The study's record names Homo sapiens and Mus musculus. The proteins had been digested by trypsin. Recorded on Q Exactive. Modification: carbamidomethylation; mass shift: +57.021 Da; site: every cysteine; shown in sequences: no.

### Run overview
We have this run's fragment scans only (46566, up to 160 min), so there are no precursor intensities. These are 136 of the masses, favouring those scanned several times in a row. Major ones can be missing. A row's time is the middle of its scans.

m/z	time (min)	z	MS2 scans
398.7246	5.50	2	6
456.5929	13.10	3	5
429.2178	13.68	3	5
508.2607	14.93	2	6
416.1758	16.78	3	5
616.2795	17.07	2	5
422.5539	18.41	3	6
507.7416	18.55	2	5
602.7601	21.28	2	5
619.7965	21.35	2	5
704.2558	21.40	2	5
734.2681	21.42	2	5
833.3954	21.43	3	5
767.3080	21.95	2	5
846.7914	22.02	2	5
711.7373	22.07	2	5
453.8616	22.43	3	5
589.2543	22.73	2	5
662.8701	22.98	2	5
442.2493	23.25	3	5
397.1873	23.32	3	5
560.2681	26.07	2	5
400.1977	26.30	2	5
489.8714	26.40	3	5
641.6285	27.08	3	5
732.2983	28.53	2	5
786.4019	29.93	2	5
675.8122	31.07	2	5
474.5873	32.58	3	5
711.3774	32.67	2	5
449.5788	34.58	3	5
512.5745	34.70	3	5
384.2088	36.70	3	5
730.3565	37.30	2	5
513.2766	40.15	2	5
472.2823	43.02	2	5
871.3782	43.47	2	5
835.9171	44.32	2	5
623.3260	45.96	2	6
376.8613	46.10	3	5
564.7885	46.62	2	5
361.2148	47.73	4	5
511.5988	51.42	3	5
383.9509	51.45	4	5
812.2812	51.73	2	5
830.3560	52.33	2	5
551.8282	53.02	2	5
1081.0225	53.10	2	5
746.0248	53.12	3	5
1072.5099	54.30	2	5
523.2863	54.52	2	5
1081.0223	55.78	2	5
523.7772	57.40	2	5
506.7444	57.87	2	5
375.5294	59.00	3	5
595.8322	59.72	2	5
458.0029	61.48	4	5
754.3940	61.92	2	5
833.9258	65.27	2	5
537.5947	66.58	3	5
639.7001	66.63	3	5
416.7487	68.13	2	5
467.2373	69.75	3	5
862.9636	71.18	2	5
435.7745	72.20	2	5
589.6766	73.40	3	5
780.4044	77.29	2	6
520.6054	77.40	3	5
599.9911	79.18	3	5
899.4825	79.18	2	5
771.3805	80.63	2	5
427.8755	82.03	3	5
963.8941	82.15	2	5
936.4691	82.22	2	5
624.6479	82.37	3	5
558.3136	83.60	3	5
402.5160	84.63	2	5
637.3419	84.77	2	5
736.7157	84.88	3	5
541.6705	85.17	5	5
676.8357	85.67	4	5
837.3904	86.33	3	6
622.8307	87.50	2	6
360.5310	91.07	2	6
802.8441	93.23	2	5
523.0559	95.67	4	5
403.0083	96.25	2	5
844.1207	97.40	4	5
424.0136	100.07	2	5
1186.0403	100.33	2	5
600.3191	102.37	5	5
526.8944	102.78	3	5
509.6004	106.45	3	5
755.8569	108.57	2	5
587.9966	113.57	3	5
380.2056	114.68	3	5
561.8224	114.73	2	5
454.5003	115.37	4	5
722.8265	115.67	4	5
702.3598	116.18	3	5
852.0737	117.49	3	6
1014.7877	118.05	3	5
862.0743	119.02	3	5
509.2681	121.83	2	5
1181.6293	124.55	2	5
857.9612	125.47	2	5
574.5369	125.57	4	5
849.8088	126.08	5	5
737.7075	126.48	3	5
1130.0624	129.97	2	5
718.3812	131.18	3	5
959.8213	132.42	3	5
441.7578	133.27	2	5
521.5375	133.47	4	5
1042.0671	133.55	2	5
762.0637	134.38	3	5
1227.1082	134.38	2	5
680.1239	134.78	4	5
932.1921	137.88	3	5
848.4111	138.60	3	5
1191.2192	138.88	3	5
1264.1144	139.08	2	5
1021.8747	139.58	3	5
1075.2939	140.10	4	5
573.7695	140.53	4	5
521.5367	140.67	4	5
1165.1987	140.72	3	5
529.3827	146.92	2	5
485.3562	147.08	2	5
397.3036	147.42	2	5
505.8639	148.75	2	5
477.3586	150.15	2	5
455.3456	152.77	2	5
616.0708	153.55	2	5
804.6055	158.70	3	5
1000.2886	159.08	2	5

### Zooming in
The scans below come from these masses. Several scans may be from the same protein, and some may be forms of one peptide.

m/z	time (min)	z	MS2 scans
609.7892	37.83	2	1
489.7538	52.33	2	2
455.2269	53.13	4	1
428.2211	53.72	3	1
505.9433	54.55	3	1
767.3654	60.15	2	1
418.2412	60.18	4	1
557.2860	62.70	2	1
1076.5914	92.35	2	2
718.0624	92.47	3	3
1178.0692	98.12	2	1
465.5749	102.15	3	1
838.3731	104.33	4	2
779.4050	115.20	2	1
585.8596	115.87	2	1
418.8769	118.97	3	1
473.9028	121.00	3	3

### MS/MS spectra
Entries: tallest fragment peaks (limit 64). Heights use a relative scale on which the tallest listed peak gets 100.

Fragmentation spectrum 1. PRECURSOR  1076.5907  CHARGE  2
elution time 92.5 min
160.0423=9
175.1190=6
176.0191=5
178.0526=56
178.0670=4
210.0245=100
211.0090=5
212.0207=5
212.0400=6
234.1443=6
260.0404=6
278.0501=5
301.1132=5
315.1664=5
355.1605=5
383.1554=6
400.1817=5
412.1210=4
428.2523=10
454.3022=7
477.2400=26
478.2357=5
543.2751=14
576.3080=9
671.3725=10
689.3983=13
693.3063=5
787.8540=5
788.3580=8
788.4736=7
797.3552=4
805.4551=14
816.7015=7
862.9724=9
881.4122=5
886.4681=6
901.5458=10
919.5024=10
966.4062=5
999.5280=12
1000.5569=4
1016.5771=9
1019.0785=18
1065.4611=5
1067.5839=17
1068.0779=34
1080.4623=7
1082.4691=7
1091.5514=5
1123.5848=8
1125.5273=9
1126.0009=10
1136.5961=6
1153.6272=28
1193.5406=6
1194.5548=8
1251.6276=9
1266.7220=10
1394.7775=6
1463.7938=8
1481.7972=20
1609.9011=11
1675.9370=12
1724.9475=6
What each peak is:
1068.08,precursor-NH3^2+
1153.63,y11
477.24,y5
1481.80,y14
1019.08,y19^2+
1067.58,precursor-H2O^2+
543.28,b5
805.46,y15^2+
689.40,y7
999.53,b9
1675.94,b15
1609.90,y15
428.25,b4
901.55,y9
919.50,y17^2+
1266.72,y12
671.37,b6
576.31,y6
1251.63,b11
862.97,y16^2+
1016.58,y10
1463.79,b13
788.47,y8
886.47,b8
1394.78,y13
1136.60,b10
1724.95,y16
175.12,y1
315.17,b3
Best match: DAKLDKSQIHDIVLVGGSTR
Reliability: 0.99
Other possibilities: none found

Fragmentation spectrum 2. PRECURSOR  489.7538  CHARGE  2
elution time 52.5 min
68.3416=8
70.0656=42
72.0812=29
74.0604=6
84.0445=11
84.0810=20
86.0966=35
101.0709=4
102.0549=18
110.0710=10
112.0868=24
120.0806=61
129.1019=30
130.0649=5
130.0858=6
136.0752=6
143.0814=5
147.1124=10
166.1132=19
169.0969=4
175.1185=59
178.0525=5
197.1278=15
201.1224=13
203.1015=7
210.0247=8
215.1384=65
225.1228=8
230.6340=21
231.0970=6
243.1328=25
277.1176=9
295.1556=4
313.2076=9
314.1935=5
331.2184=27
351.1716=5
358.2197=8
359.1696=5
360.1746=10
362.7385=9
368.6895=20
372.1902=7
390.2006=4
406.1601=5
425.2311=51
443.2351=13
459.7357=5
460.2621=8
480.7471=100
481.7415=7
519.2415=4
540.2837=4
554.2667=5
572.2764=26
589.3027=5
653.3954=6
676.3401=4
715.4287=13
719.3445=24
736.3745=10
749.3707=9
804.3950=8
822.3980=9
What each peak is:
480.75,precursor-H2O^2+
215.14,a2
120.08,F immonium
175.12,y1
425.23,y6^2+
86.10,L/I immonium
331.22,y2
572.28,y4-NH3
243.13,b2
112.09,R-NH3 immonium
719.34,y5-NH3
368.69,y5^2+
102.05,a1
443.24,y3-NH3
84.04,E-H2O immonium
736.37,y5
360.17,y5-NH3^2+
313.21,y2-H2O
277.12,internal FE
804.40,b6
460.26,y3
225.12,b2-H2O
372.19,b3-H2O
589.30,y4
406.16,internal FEE
314.19,y2-NH3
390.20,b3
295.16,y4^2+
519.24,b4
Best match: ELFEERR
Reliability: 0.99
Other possibilities: none found

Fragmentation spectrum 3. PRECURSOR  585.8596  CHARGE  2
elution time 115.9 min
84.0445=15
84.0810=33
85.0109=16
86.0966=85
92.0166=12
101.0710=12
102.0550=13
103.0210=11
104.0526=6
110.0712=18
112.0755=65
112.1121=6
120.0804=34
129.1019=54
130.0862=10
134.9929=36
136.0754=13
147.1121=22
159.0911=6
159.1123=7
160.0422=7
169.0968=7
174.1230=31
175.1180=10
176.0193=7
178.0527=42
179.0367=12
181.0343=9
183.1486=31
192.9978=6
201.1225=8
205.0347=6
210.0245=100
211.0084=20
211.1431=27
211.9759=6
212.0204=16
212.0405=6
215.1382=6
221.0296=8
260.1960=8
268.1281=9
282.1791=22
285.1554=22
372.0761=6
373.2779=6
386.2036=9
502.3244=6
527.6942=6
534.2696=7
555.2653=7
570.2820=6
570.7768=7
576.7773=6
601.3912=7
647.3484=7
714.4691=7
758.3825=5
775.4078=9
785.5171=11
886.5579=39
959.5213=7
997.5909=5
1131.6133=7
What each peak is: no ion series assigned
Best match: no peptide assigned

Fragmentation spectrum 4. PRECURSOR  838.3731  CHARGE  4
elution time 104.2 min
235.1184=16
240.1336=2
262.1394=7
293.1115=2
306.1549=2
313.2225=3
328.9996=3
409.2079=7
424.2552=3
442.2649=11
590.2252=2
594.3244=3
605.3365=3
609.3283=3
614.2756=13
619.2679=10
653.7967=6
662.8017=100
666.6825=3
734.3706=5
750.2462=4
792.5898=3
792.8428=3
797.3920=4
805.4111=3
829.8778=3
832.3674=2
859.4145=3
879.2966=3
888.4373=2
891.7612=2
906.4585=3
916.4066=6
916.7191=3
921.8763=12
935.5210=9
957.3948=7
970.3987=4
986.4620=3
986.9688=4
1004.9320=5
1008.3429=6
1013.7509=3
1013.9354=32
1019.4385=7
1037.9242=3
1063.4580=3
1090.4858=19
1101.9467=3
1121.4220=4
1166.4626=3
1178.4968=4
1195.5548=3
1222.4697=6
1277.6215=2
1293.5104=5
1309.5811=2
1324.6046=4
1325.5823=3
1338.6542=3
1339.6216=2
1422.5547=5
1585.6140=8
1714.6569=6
What each peak is:
662.80,y11^2+
1013.94,b17^2+
1090.49,y9
235.12,internal PH
614.28,y10^2+
442.26,b4
1019.44,y8
409.21,y3
957.39,y16^2+
262.14,y2
653.80,y11-H2O^2+
734.37,b6
1004.93,b17-H2O^2+
1324.60,y11
970.40,y24^3+
313.22,b3
424.26,b4-H2O
906.46,b8
805.41,b7
859.41,y7
1166.46,y19^2+
605.34,b5
1101.95,y18^2+
609.33,y5
293.11,internal EY
1277.62,b11
888.44,b8-H2O
306.15,internal PHA
Best match: LAKEYEATLEECCAKDDPHACYSTVFDK
Reliability: 0.99
Other possibilities: none found

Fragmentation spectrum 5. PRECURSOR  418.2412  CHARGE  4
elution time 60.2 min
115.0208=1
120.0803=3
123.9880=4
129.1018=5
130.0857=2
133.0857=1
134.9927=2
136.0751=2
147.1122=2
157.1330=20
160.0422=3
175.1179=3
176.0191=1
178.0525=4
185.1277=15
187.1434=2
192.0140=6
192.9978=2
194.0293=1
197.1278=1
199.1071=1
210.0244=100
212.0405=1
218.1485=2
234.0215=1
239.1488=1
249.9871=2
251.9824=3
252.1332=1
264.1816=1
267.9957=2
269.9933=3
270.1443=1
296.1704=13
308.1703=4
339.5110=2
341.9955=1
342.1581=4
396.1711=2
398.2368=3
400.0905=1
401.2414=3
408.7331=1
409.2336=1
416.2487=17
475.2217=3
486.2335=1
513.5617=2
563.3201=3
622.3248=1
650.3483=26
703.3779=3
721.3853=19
What each peak is: no ion series assigned
Best match: no peptide assigned

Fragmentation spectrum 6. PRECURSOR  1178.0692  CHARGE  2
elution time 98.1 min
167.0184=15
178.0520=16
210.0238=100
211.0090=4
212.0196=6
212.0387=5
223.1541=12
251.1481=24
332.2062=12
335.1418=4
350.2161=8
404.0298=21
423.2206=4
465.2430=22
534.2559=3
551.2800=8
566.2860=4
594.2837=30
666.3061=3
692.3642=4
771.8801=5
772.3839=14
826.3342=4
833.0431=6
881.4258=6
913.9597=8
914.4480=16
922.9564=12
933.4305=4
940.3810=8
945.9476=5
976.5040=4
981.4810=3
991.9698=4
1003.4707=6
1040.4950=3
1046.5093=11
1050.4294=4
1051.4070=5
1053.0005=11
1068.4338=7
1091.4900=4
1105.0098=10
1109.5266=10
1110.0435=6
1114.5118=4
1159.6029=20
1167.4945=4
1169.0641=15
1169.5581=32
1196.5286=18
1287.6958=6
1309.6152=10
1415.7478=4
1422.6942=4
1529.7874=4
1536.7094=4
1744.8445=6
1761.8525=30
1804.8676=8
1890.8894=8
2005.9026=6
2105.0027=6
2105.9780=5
What each peak is:
1169.56,precursor-NH3^2+
594.28,b5
1761.85,y14
251.15,b2
465.24,b4
1159.60,b10
1196.53,y9
1169.06,precursor-H2O^2+
223.15,a2
332.21,b3-H2O
1046.51,b9
1053.00,y17^2+
1309.62,y10
1105.01,b18^2+
1109.53,y18^2+
940.38,y7
551.28,y4
1804.87,b15
1890.89,y15
350.22,b3
1068.43,y8
1003.47,y16^2+
881.43,y14^2+
2005.90,y16
1287.70,b11
1744.84,y14-NH3
2105.00,y17
945.95,y15^2+
1051.41,y8-NH3
933.43,b8
826.33,y6
1050.43,y8-H2O
1415.75,b12
1529.79,b13
1536.71,y12
1422.69,y11
566.29,a5
423.22,y3
534.26,y4-NH3
1040.50,b17^2+
666.31,y5
Best match: HLVDEPQNLIKQNCDQFEK
Reliability: 0.99
Other possibilities: none found

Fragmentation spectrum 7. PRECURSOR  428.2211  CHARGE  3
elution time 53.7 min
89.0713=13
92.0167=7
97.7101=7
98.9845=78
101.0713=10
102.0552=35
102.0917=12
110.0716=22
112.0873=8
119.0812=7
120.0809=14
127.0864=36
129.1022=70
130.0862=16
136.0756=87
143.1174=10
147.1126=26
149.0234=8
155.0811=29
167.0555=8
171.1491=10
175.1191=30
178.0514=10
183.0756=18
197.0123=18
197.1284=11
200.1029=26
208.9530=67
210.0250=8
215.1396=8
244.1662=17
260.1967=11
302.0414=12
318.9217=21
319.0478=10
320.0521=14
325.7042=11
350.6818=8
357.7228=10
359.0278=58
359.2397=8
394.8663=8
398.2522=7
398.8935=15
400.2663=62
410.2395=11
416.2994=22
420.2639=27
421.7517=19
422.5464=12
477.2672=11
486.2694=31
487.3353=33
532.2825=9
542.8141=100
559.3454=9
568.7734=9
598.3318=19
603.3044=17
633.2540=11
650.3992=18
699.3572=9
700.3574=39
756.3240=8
What each peak is:
136.08,Y immonium
129.10,y1-H2O
102.06,E immonium
487.34,y4
147.11,y1
416.30,y3
650.40,y5
130.09,y1-NH3
422.55,precursor-NH3^3+
633.25,b5
325.70,y5^2+
568.77,b9^2+
112.09,R-NH3 immonium
Best match: KEDMEYALRK
Reliability: 0.90
Other possibilities: none found

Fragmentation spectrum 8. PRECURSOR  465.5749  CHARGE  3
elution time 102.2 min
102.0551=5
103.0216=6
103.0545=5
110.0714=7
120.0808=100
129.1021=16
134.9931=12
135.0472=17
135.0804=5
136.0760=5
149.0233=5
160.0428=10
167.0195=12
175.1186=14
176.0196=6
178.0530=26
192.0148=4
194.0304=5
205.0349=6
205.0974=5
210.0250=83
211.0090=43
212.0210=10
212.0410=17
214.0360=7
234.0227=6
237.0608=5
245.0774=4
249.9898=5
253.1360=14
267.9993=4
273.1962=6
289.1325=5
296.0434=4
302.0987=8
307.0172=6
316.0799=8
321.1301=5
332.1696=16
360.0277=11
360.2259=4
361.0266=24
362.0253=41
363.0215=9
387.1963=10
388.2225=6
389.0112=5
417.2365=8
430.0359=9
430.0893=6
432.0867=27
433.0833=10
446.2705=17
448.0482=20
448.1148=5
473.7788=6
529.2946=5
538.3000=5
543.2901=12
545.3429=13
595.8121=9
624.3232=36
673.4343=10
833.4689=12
What each peak is:
120.08,F immonium
624.32,y11^2+
446.27,y4
175.12,y1
545.34,y5
833.47,y7
673.43,y6
595.81,y10^2+
302.10,internal GDE
417.24,y7^2+
473.78,y8^2+
102.06,E immonium
205.10,b2
529.29,y9-H2O^2+
538.30,y9^2+
Best match: FGDELCKVASLR
Reliability: 0.99
Other possibilities: none found

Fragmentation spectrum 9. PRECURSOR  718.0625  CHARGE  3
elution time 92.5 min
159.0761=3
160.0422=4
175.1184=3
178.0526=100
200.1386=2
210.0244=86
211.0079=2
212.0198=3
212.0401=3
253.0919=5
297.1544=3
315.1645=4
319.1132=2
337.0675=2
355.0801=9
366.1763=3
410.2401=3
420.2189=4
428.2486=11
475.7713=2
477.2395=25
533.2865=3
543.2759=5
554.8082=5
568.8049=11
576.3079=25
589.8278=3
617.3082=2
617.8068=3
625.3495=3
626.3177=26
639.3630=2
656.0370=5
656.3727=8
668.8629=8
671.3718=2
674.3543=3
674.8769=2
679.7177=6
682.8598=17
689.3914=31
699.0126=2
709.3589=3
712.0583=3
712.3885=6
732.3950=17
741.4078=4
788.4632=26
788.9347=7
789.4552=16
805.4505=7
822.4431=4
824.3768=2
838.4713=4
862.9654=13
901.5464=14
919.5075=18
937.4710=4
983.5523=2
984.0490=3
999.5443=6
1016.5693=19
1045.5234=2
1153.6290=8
The same neutral mass as scan 1, at another charge and at about the same time. Recurring here: that scan's y7, y8, y9, y10, y11, y15^2+, y16^2+ and y17^2+.
What each peak is:
689.39,y7
626.32,b11^2+
788.46,y8
477.24,y5
576.31,y6
1016.57,y10
919.51,y17^2+
732.40,b13^2+
682.86,b12^2+
901.55,y9
862.97,y16^2+
568.80,b10^2+
428.25,b4
1153.63,y11
656.37,y18^3+ 13C
788.93,b14^2+
805.45,y15^2+
712.39,precursor-NH3^3+
679.72,y19^3+
999.54,b9
656.04,y18^3+
543.28,b5
253.09,internal HD
315.16,b3
420.22,y4
838.47,b15^2+
741.41,y14^2+
175.12,y1
297.15,b3-H2O
159.08,a2
712.06,precursor-H2O^3+
410.24,b4-H2O
625.35,y12-NH3^2+
984.05,y18^2+ 13C
617.81,b11-NH3^2+
366.18,internal IHD
200.14,internal AK
671.37,b6
617.31,b11-H2O^2+
983.55,y18^2+
Best match: DAKLDKSQIHDIVLVGGSTR
Reliability: 0.99
Other possibilities: none found

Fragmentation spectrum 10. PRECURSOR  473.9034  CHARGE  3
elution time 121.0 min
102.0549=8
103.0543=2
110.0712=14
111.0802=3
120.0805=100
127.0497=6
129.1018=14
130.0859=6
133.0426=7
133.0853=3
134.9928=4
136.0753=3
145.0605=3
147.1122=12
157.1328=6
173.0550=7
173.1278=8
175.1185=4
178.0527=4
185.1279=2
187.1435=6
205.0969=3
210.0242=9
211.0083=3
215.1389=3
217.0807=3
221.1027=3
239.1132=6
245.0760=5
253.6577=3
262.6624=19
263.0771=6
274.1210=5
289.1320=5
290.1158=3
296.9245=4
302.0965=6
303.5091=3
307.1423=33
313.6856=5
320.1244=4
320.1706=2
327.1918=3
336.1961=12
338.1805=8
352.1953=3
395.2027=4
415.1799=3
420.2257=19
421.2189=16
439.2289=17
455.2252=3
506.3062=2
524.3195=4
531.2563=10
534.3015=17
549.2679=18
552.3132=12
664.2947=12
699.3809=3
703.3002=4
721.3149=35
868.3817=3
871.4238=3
What each peak is:
120.08,F immonium
721.31,y6
307.14,y2
420.23,y3
549.27,y4
534.30,b5-H2O
439.23,b4
421.22,b4-H2O
110.07,H immonium
129.10,y1-H2O
147.11,y1
552.31,b5
664.29,y5
531.26,y4-H2O
338.18,b3
173.13,a2
102.05,E immonium
173.06,internal GD
133.04,C(cam) immonium
302.10,internal GDE
239.11,internal HT
130.09,y1-NH3
187.14,internal TL-CO
245.08,internal DE
289.13,y2-H2O
274.12,internal LC
703.30,y6-H2O
320.12,internal FGD
524.32,a5
221.10,internal HT-H2O
205.10,internal FG
868.38,y7
290.12,y2-NH3
215.14,internal TL
352.20,internal LHT
217.08,internal DE-CO
871.42,b8
145.06,internal GD-CO
699.38,b6
415.18,internal GDEL
320.17,b3-H2O
Best match: SLHTLFGDELCK
Reliability: 0.99
Other possibilities: none found

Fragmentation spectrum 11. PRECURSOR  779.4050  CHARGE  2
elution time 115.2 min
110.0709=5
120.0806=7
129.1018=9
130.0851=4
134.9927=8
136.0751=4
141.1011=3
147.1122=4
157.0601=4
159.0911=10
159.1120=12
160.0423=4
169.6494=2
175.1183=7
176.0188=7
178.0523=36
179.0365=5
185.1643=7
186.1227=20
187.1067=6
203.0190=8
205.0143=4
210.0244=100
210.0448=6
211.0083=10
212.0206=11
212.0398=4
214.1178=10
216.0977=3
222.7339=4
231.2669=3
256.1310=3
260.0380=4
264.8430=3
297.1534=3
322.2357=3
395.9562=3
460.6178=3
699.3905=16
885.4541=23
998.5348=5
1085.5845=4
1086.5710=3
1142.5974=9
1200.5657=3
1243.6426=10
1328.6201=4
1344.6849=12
What each peak is:
885.45,y7
186.12,a2
699.39,y5
1344.68,y12
159.09,W immonium
1243.64,y11
214.12,b2
1142.60,y10
175.12,y1
998.53,y8
297.15,b3-H2O
Best match: NVTTGSLGEPQWLR
Reliability: 0.99
Other possibilities: none found

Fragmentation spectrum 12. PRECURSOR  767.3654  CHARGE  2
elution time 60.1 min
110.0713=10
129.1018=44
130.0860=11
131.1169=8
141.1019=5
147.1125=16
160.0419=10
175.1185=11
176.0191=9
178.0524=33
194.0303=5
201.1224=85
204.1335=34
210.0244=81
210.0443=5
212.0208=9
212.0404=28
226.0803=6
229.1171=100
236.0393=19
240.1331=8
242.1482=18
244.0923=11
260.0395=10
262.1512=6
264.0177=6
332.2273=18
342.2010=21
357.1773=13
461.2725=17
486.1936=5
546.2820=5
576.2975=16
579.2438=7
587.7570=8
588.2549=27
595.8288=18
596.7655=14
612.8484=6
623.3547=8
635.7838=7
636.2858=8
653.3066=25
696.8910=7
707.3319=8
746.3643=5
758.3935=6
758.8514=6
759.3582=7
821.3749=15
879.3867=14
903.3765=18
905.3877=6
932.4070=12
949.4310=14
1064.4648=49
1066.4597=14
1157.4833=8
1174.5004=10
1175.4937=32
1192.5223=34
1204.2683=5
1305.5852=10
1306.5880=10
What each peak is:
229.12,b2
201.12,a2
1064.46,y9
129.10,y1-H2O
1192.52,y10
204.13,y2
1175.49,y10-NH3
588.25,y10-NH3^2+
653.31,y11^2+
342.20,b3
332.23,y3
242.15,internal IQ
461.27,y4
147.11,y1
576.30,y5
821.37,y7
949.43,y8
596.77,y10^2+
357.18,internal IQD
932.41,y8-NH3
130.09,y1-NH3
244.09,internal QD
1174.50,y10-H2O
707.33,y6
587.76,y10-H2O^2+
759.36,precursor-NH3^2+ 13C
758.85,precursor-NH3^2+
486.19,internal QDQN
Best match: DLIQDQNMDEKGK
Reliability: 0.99
Other possibilities: none found

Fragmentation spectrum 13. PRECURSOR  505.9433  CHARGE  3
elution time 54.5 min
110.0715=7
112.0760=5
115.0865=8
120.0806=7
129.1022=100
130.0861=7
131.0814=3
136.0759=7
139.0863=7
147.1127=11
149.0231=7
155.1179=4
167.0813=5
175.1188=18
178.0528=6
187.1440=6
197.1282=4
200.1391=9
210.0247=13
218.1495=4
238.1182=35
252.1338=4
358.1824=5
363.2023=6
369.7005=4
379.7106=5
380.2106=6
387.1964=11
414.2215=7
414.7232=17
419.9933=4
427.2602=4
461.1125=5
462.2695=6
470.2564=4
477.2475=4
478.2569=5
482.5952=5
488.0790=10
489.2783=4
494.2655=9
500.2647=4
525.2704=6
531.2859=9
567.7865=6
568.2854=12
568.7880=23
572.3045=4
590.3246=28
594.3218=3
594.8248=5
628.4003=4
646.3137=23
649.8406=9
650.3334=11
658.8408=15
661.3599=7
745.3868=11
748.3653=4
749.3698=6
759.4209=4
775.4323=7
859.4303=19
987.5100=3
What each peak is:
646.31,y5
859.43,y7
175.12,y1
658.84,y11^2+
745.39,y6
650.33,y11-NH3^2+
649.84,y11-H2O^2+
200.14,b2
494.27,y8^2+
531.29,y4
594.82,y10^2+ 13C
500.26,precursor-NH3^3+
987.51,y8
594.32,y10^2+
Best match: AKESLKNVDENIR
Reliability: 0.99
Other possibilities: none found

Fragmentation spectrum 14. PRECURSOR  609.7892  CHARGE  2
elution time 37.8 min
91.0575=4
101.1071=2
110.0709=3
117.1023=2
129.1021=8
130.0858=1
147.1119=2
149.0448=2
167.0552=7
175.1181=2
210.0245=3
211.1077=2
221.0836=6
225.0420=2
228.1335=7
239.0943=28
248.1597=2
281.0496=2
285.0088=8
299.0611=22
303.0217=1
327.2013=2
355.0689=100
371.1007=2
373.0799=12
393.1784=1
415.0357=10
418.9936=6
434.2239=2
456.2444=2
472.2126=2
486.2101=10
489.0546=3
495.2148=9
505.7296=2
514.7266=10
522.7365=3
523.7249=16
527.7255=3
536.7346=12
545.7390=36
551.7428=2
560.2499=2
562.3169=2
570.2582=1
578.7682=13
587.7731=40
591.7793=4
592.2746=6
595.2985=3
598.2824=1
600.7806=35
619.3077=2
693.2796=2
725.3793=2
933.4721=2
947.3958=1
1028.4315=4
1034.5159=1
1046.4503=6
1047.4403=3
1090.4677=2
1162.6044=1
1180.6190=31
What each peak is:
600.78,precursor-H2O^2+
536.73,b9^2+
486.21,b8^2+
129.10,y1-H2O
228.13,b2
527.73,b9-H2O^2+
147.11,y1
101.11,K immonium
551.74,y9-NH3^2+
327.20,b3
725.38,y6
434.22,y4
248.16,y2
560.25,y9^2+
211.11,b2-NH3
562.32,y5
130.09,y1-NH3
393.18,b6^2+
Best match: VQVEYKGETK with a calcium ion in place of two protons (+37.947 Da); the site is not settled
Reliability: 0.75
Other possibilities: none found

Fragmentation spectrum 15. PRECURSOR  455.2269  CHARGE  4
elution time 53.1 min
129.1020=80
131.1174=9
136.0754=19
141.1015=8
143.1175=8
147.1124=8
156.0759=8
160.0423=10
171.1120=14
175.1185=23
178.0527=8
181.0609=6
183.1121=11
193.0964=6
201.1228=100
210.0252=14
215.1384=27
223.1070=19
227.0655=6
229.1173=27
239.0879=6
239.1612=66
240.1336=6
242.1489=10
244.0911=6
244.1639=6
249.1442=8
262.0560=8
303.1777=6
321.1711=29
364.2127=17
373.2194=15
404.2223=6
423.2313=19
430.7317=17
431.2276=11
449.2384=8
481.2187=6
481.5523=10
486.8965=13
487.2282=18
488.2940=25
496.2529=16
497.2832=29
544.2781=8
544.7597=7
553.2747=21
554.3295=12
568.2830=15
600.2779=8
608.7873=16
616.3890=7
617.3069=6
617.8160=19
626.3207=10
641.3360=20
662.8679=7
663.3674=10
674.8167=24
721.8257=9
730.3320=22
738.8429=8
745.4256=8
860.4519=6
Compared with scan 12, the neutral mass is about 284.16 Da heavier. The peaks in common include scan 12's b2. Moved by the same mass, divided by the ion's charge: that scan's y2 to 488.29 (y4 here), y3 to 616.39 (y5 here), y4 to 745.43 (y6 here), y5 to 860.45 (y7 here), y10^2+ to 738.84 (y12^2+ here).
What each peak is:
201.12,a2
229.12,b2
488.29,y4
674.82,y11^2+
175.12,y1
730.33,y12-NH3^2+
553.27,y9^2+
430.73,y7^2+
364.21,y6-H2O^2+
608.79,y10-NH3^2+
496.25,y8^2+
373.22,y6^2+
568.28,y14^3+
745.43,y6
738.84,y12^2+
249.14,y6^3+
544.76,y9-NH3^2+
616.39,y5
617.31,y10^2+
860.45,y7
303.18,y2
Best match: DLIQDQNMDEKGKQR
Reliability: 0.99
Other possibilities: none found

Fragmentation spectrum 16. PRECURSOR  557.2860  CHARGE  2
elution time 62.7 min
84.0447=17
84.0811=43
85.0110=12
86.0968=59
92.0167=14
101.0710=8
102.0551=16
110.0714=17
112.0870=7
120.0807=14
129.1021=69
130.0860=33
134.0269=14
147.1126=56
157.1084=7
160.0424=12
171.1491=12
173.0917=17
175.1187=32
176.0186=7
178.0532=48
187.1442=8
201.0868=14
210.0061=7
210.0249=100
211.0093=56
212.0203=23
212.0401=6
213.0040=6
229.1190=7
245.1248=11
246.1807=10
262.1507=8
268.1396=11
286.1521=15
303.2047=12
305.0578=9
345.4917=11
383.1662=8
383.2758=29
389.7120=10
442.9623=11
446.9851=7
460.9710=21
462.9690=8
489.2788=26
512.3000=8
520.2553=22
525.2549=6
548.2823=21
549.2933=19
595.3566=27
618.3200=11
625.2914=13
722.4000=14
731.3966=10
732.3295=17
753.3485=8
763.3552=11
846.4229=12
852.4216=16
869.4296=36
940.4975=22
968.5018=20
What each peak is:
86.10,L/I immonium
175.12,y1
489.28,y5
548.28,precursor-H2O^2+
84.04,a1
852.42,b8
102.06,E immonium
625.29,b5
846.42,y8
268.14,b2
245.12,y2-NH3
618.32,y6
731.40,y7
753.35,b7
383.17,b3
262.15,y2
101.07,Q immonium
112.09,R-NH3 immonium
157.11,y1-H2O
Best match: (pyro)-QRDLEGAVSR
Reliability: 0.99
Other possibilities: none found

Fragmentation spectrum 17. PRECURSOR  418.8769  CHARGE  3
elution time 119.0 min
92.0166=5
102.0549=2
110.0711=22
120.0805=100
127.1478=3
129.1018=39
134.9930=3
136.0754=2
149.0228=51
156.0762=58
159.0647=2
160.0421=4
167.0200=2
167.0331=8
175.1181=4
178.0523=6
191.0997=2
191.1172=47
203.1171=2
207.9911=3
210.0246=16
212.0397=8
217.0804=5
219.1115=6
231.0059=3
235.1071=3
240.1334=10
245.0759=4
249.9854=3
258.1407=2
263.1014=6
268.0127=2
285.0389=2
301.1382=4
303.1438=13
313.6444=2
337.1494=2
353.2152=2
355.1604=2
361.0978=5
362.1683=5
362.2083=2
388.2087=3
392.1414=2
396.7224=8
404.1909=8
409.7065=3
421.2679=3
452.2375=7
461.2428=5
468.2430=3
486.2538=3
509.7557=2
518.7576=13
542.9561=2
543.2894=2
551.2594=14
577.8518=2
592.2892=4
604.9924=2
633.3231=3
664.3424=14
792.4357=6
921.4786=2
What each peak is:
120.08,F immonium
156.08,y1
191.12,a2
110.07,H immonium
551.26,y4
664.34,y5
303.14,y2
518.76,y8^2+
404.19,y3
396.72,y6^2+
452.24,y7-H2O^2+
219.11,b2
263.10,internal FD
792.44,y6
217.08,internal DE-CO
461.24,y7^2+
592.29,y9^2+
245.08,internal DE
486.25,internal DEKL
235.11,internal FD-CO
388.21,y6-NH3^2+
102.05,E immonium
921.48,y7
509.76,y8-H2O^2+
362.21,internal LFT
392.14,internal FDE
Best match: AFDEKLFTFH
Reliability: 0.99
Other possibilities: none found

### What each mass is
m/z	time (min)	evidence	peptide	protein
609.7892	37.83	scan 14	VQVEYKGETK with a calcium ion in place of two protons (+37.947 Da); the site is not settled (uncertain)	HSPA8 (or a close relative), if the peptide is right
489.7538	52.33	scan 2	ELFEERR	PNN
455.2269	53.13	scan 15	DLIQDQNMDEKGKQR	PNN
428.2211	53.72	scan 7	KEDMEYALRK	SRSF9
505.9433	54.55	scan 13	AKESLKNVDENIR	PNN
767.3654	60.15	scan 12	DLIQDQNMDEKGK	PNN
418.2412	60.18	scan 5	no label	-
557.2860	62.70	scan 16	(pyro)-QRDLEGAVSR	PNN
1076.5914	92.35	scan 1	DAKLDKSQIHDIVLVGGSTR	HSPA8
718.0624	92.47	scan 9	DAKLDKSQIHDIVLVGGSTR	HSPA8
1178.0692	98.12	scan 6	HLVDEPQNLIKQNCDQFEK	ALB of Bos taurus, a contaminant
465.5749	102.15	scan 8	FGDELCKVASLR	ALB of Bos taurus, a contaminant
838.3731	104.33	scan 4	LAKEYEATLEECCAKDDPHACYSTVFDK	ALB of Bos taurus, a contaminant
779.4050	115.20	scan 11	NVTTGSLGEPQWLR	CLPB
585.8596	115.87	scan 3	no label	-
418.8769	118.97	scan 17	AFDEKLFTFH	ALB of Bos taurus, a contaminant
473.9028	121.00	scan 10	SLHTLFGDELCK	ALB of Bos taurus, a contaminant

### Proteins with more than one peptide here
- Scans 2, 12, 13, 15 and 16: 5 peptides of Pinin (PNN, Q9H307, Homo sapiens). These scans cover residues 15-27, 76-85, 127-141 and 194-200 of its 717 residues.
- Scans 4, 6, 8, 10 and 17: 5 peptides of Albumin (ALB, P02769, Bos taurus), a common contaminant. These scans cover residues 89-105, 372-399, 402-420 and 524-533 of its 607 residues.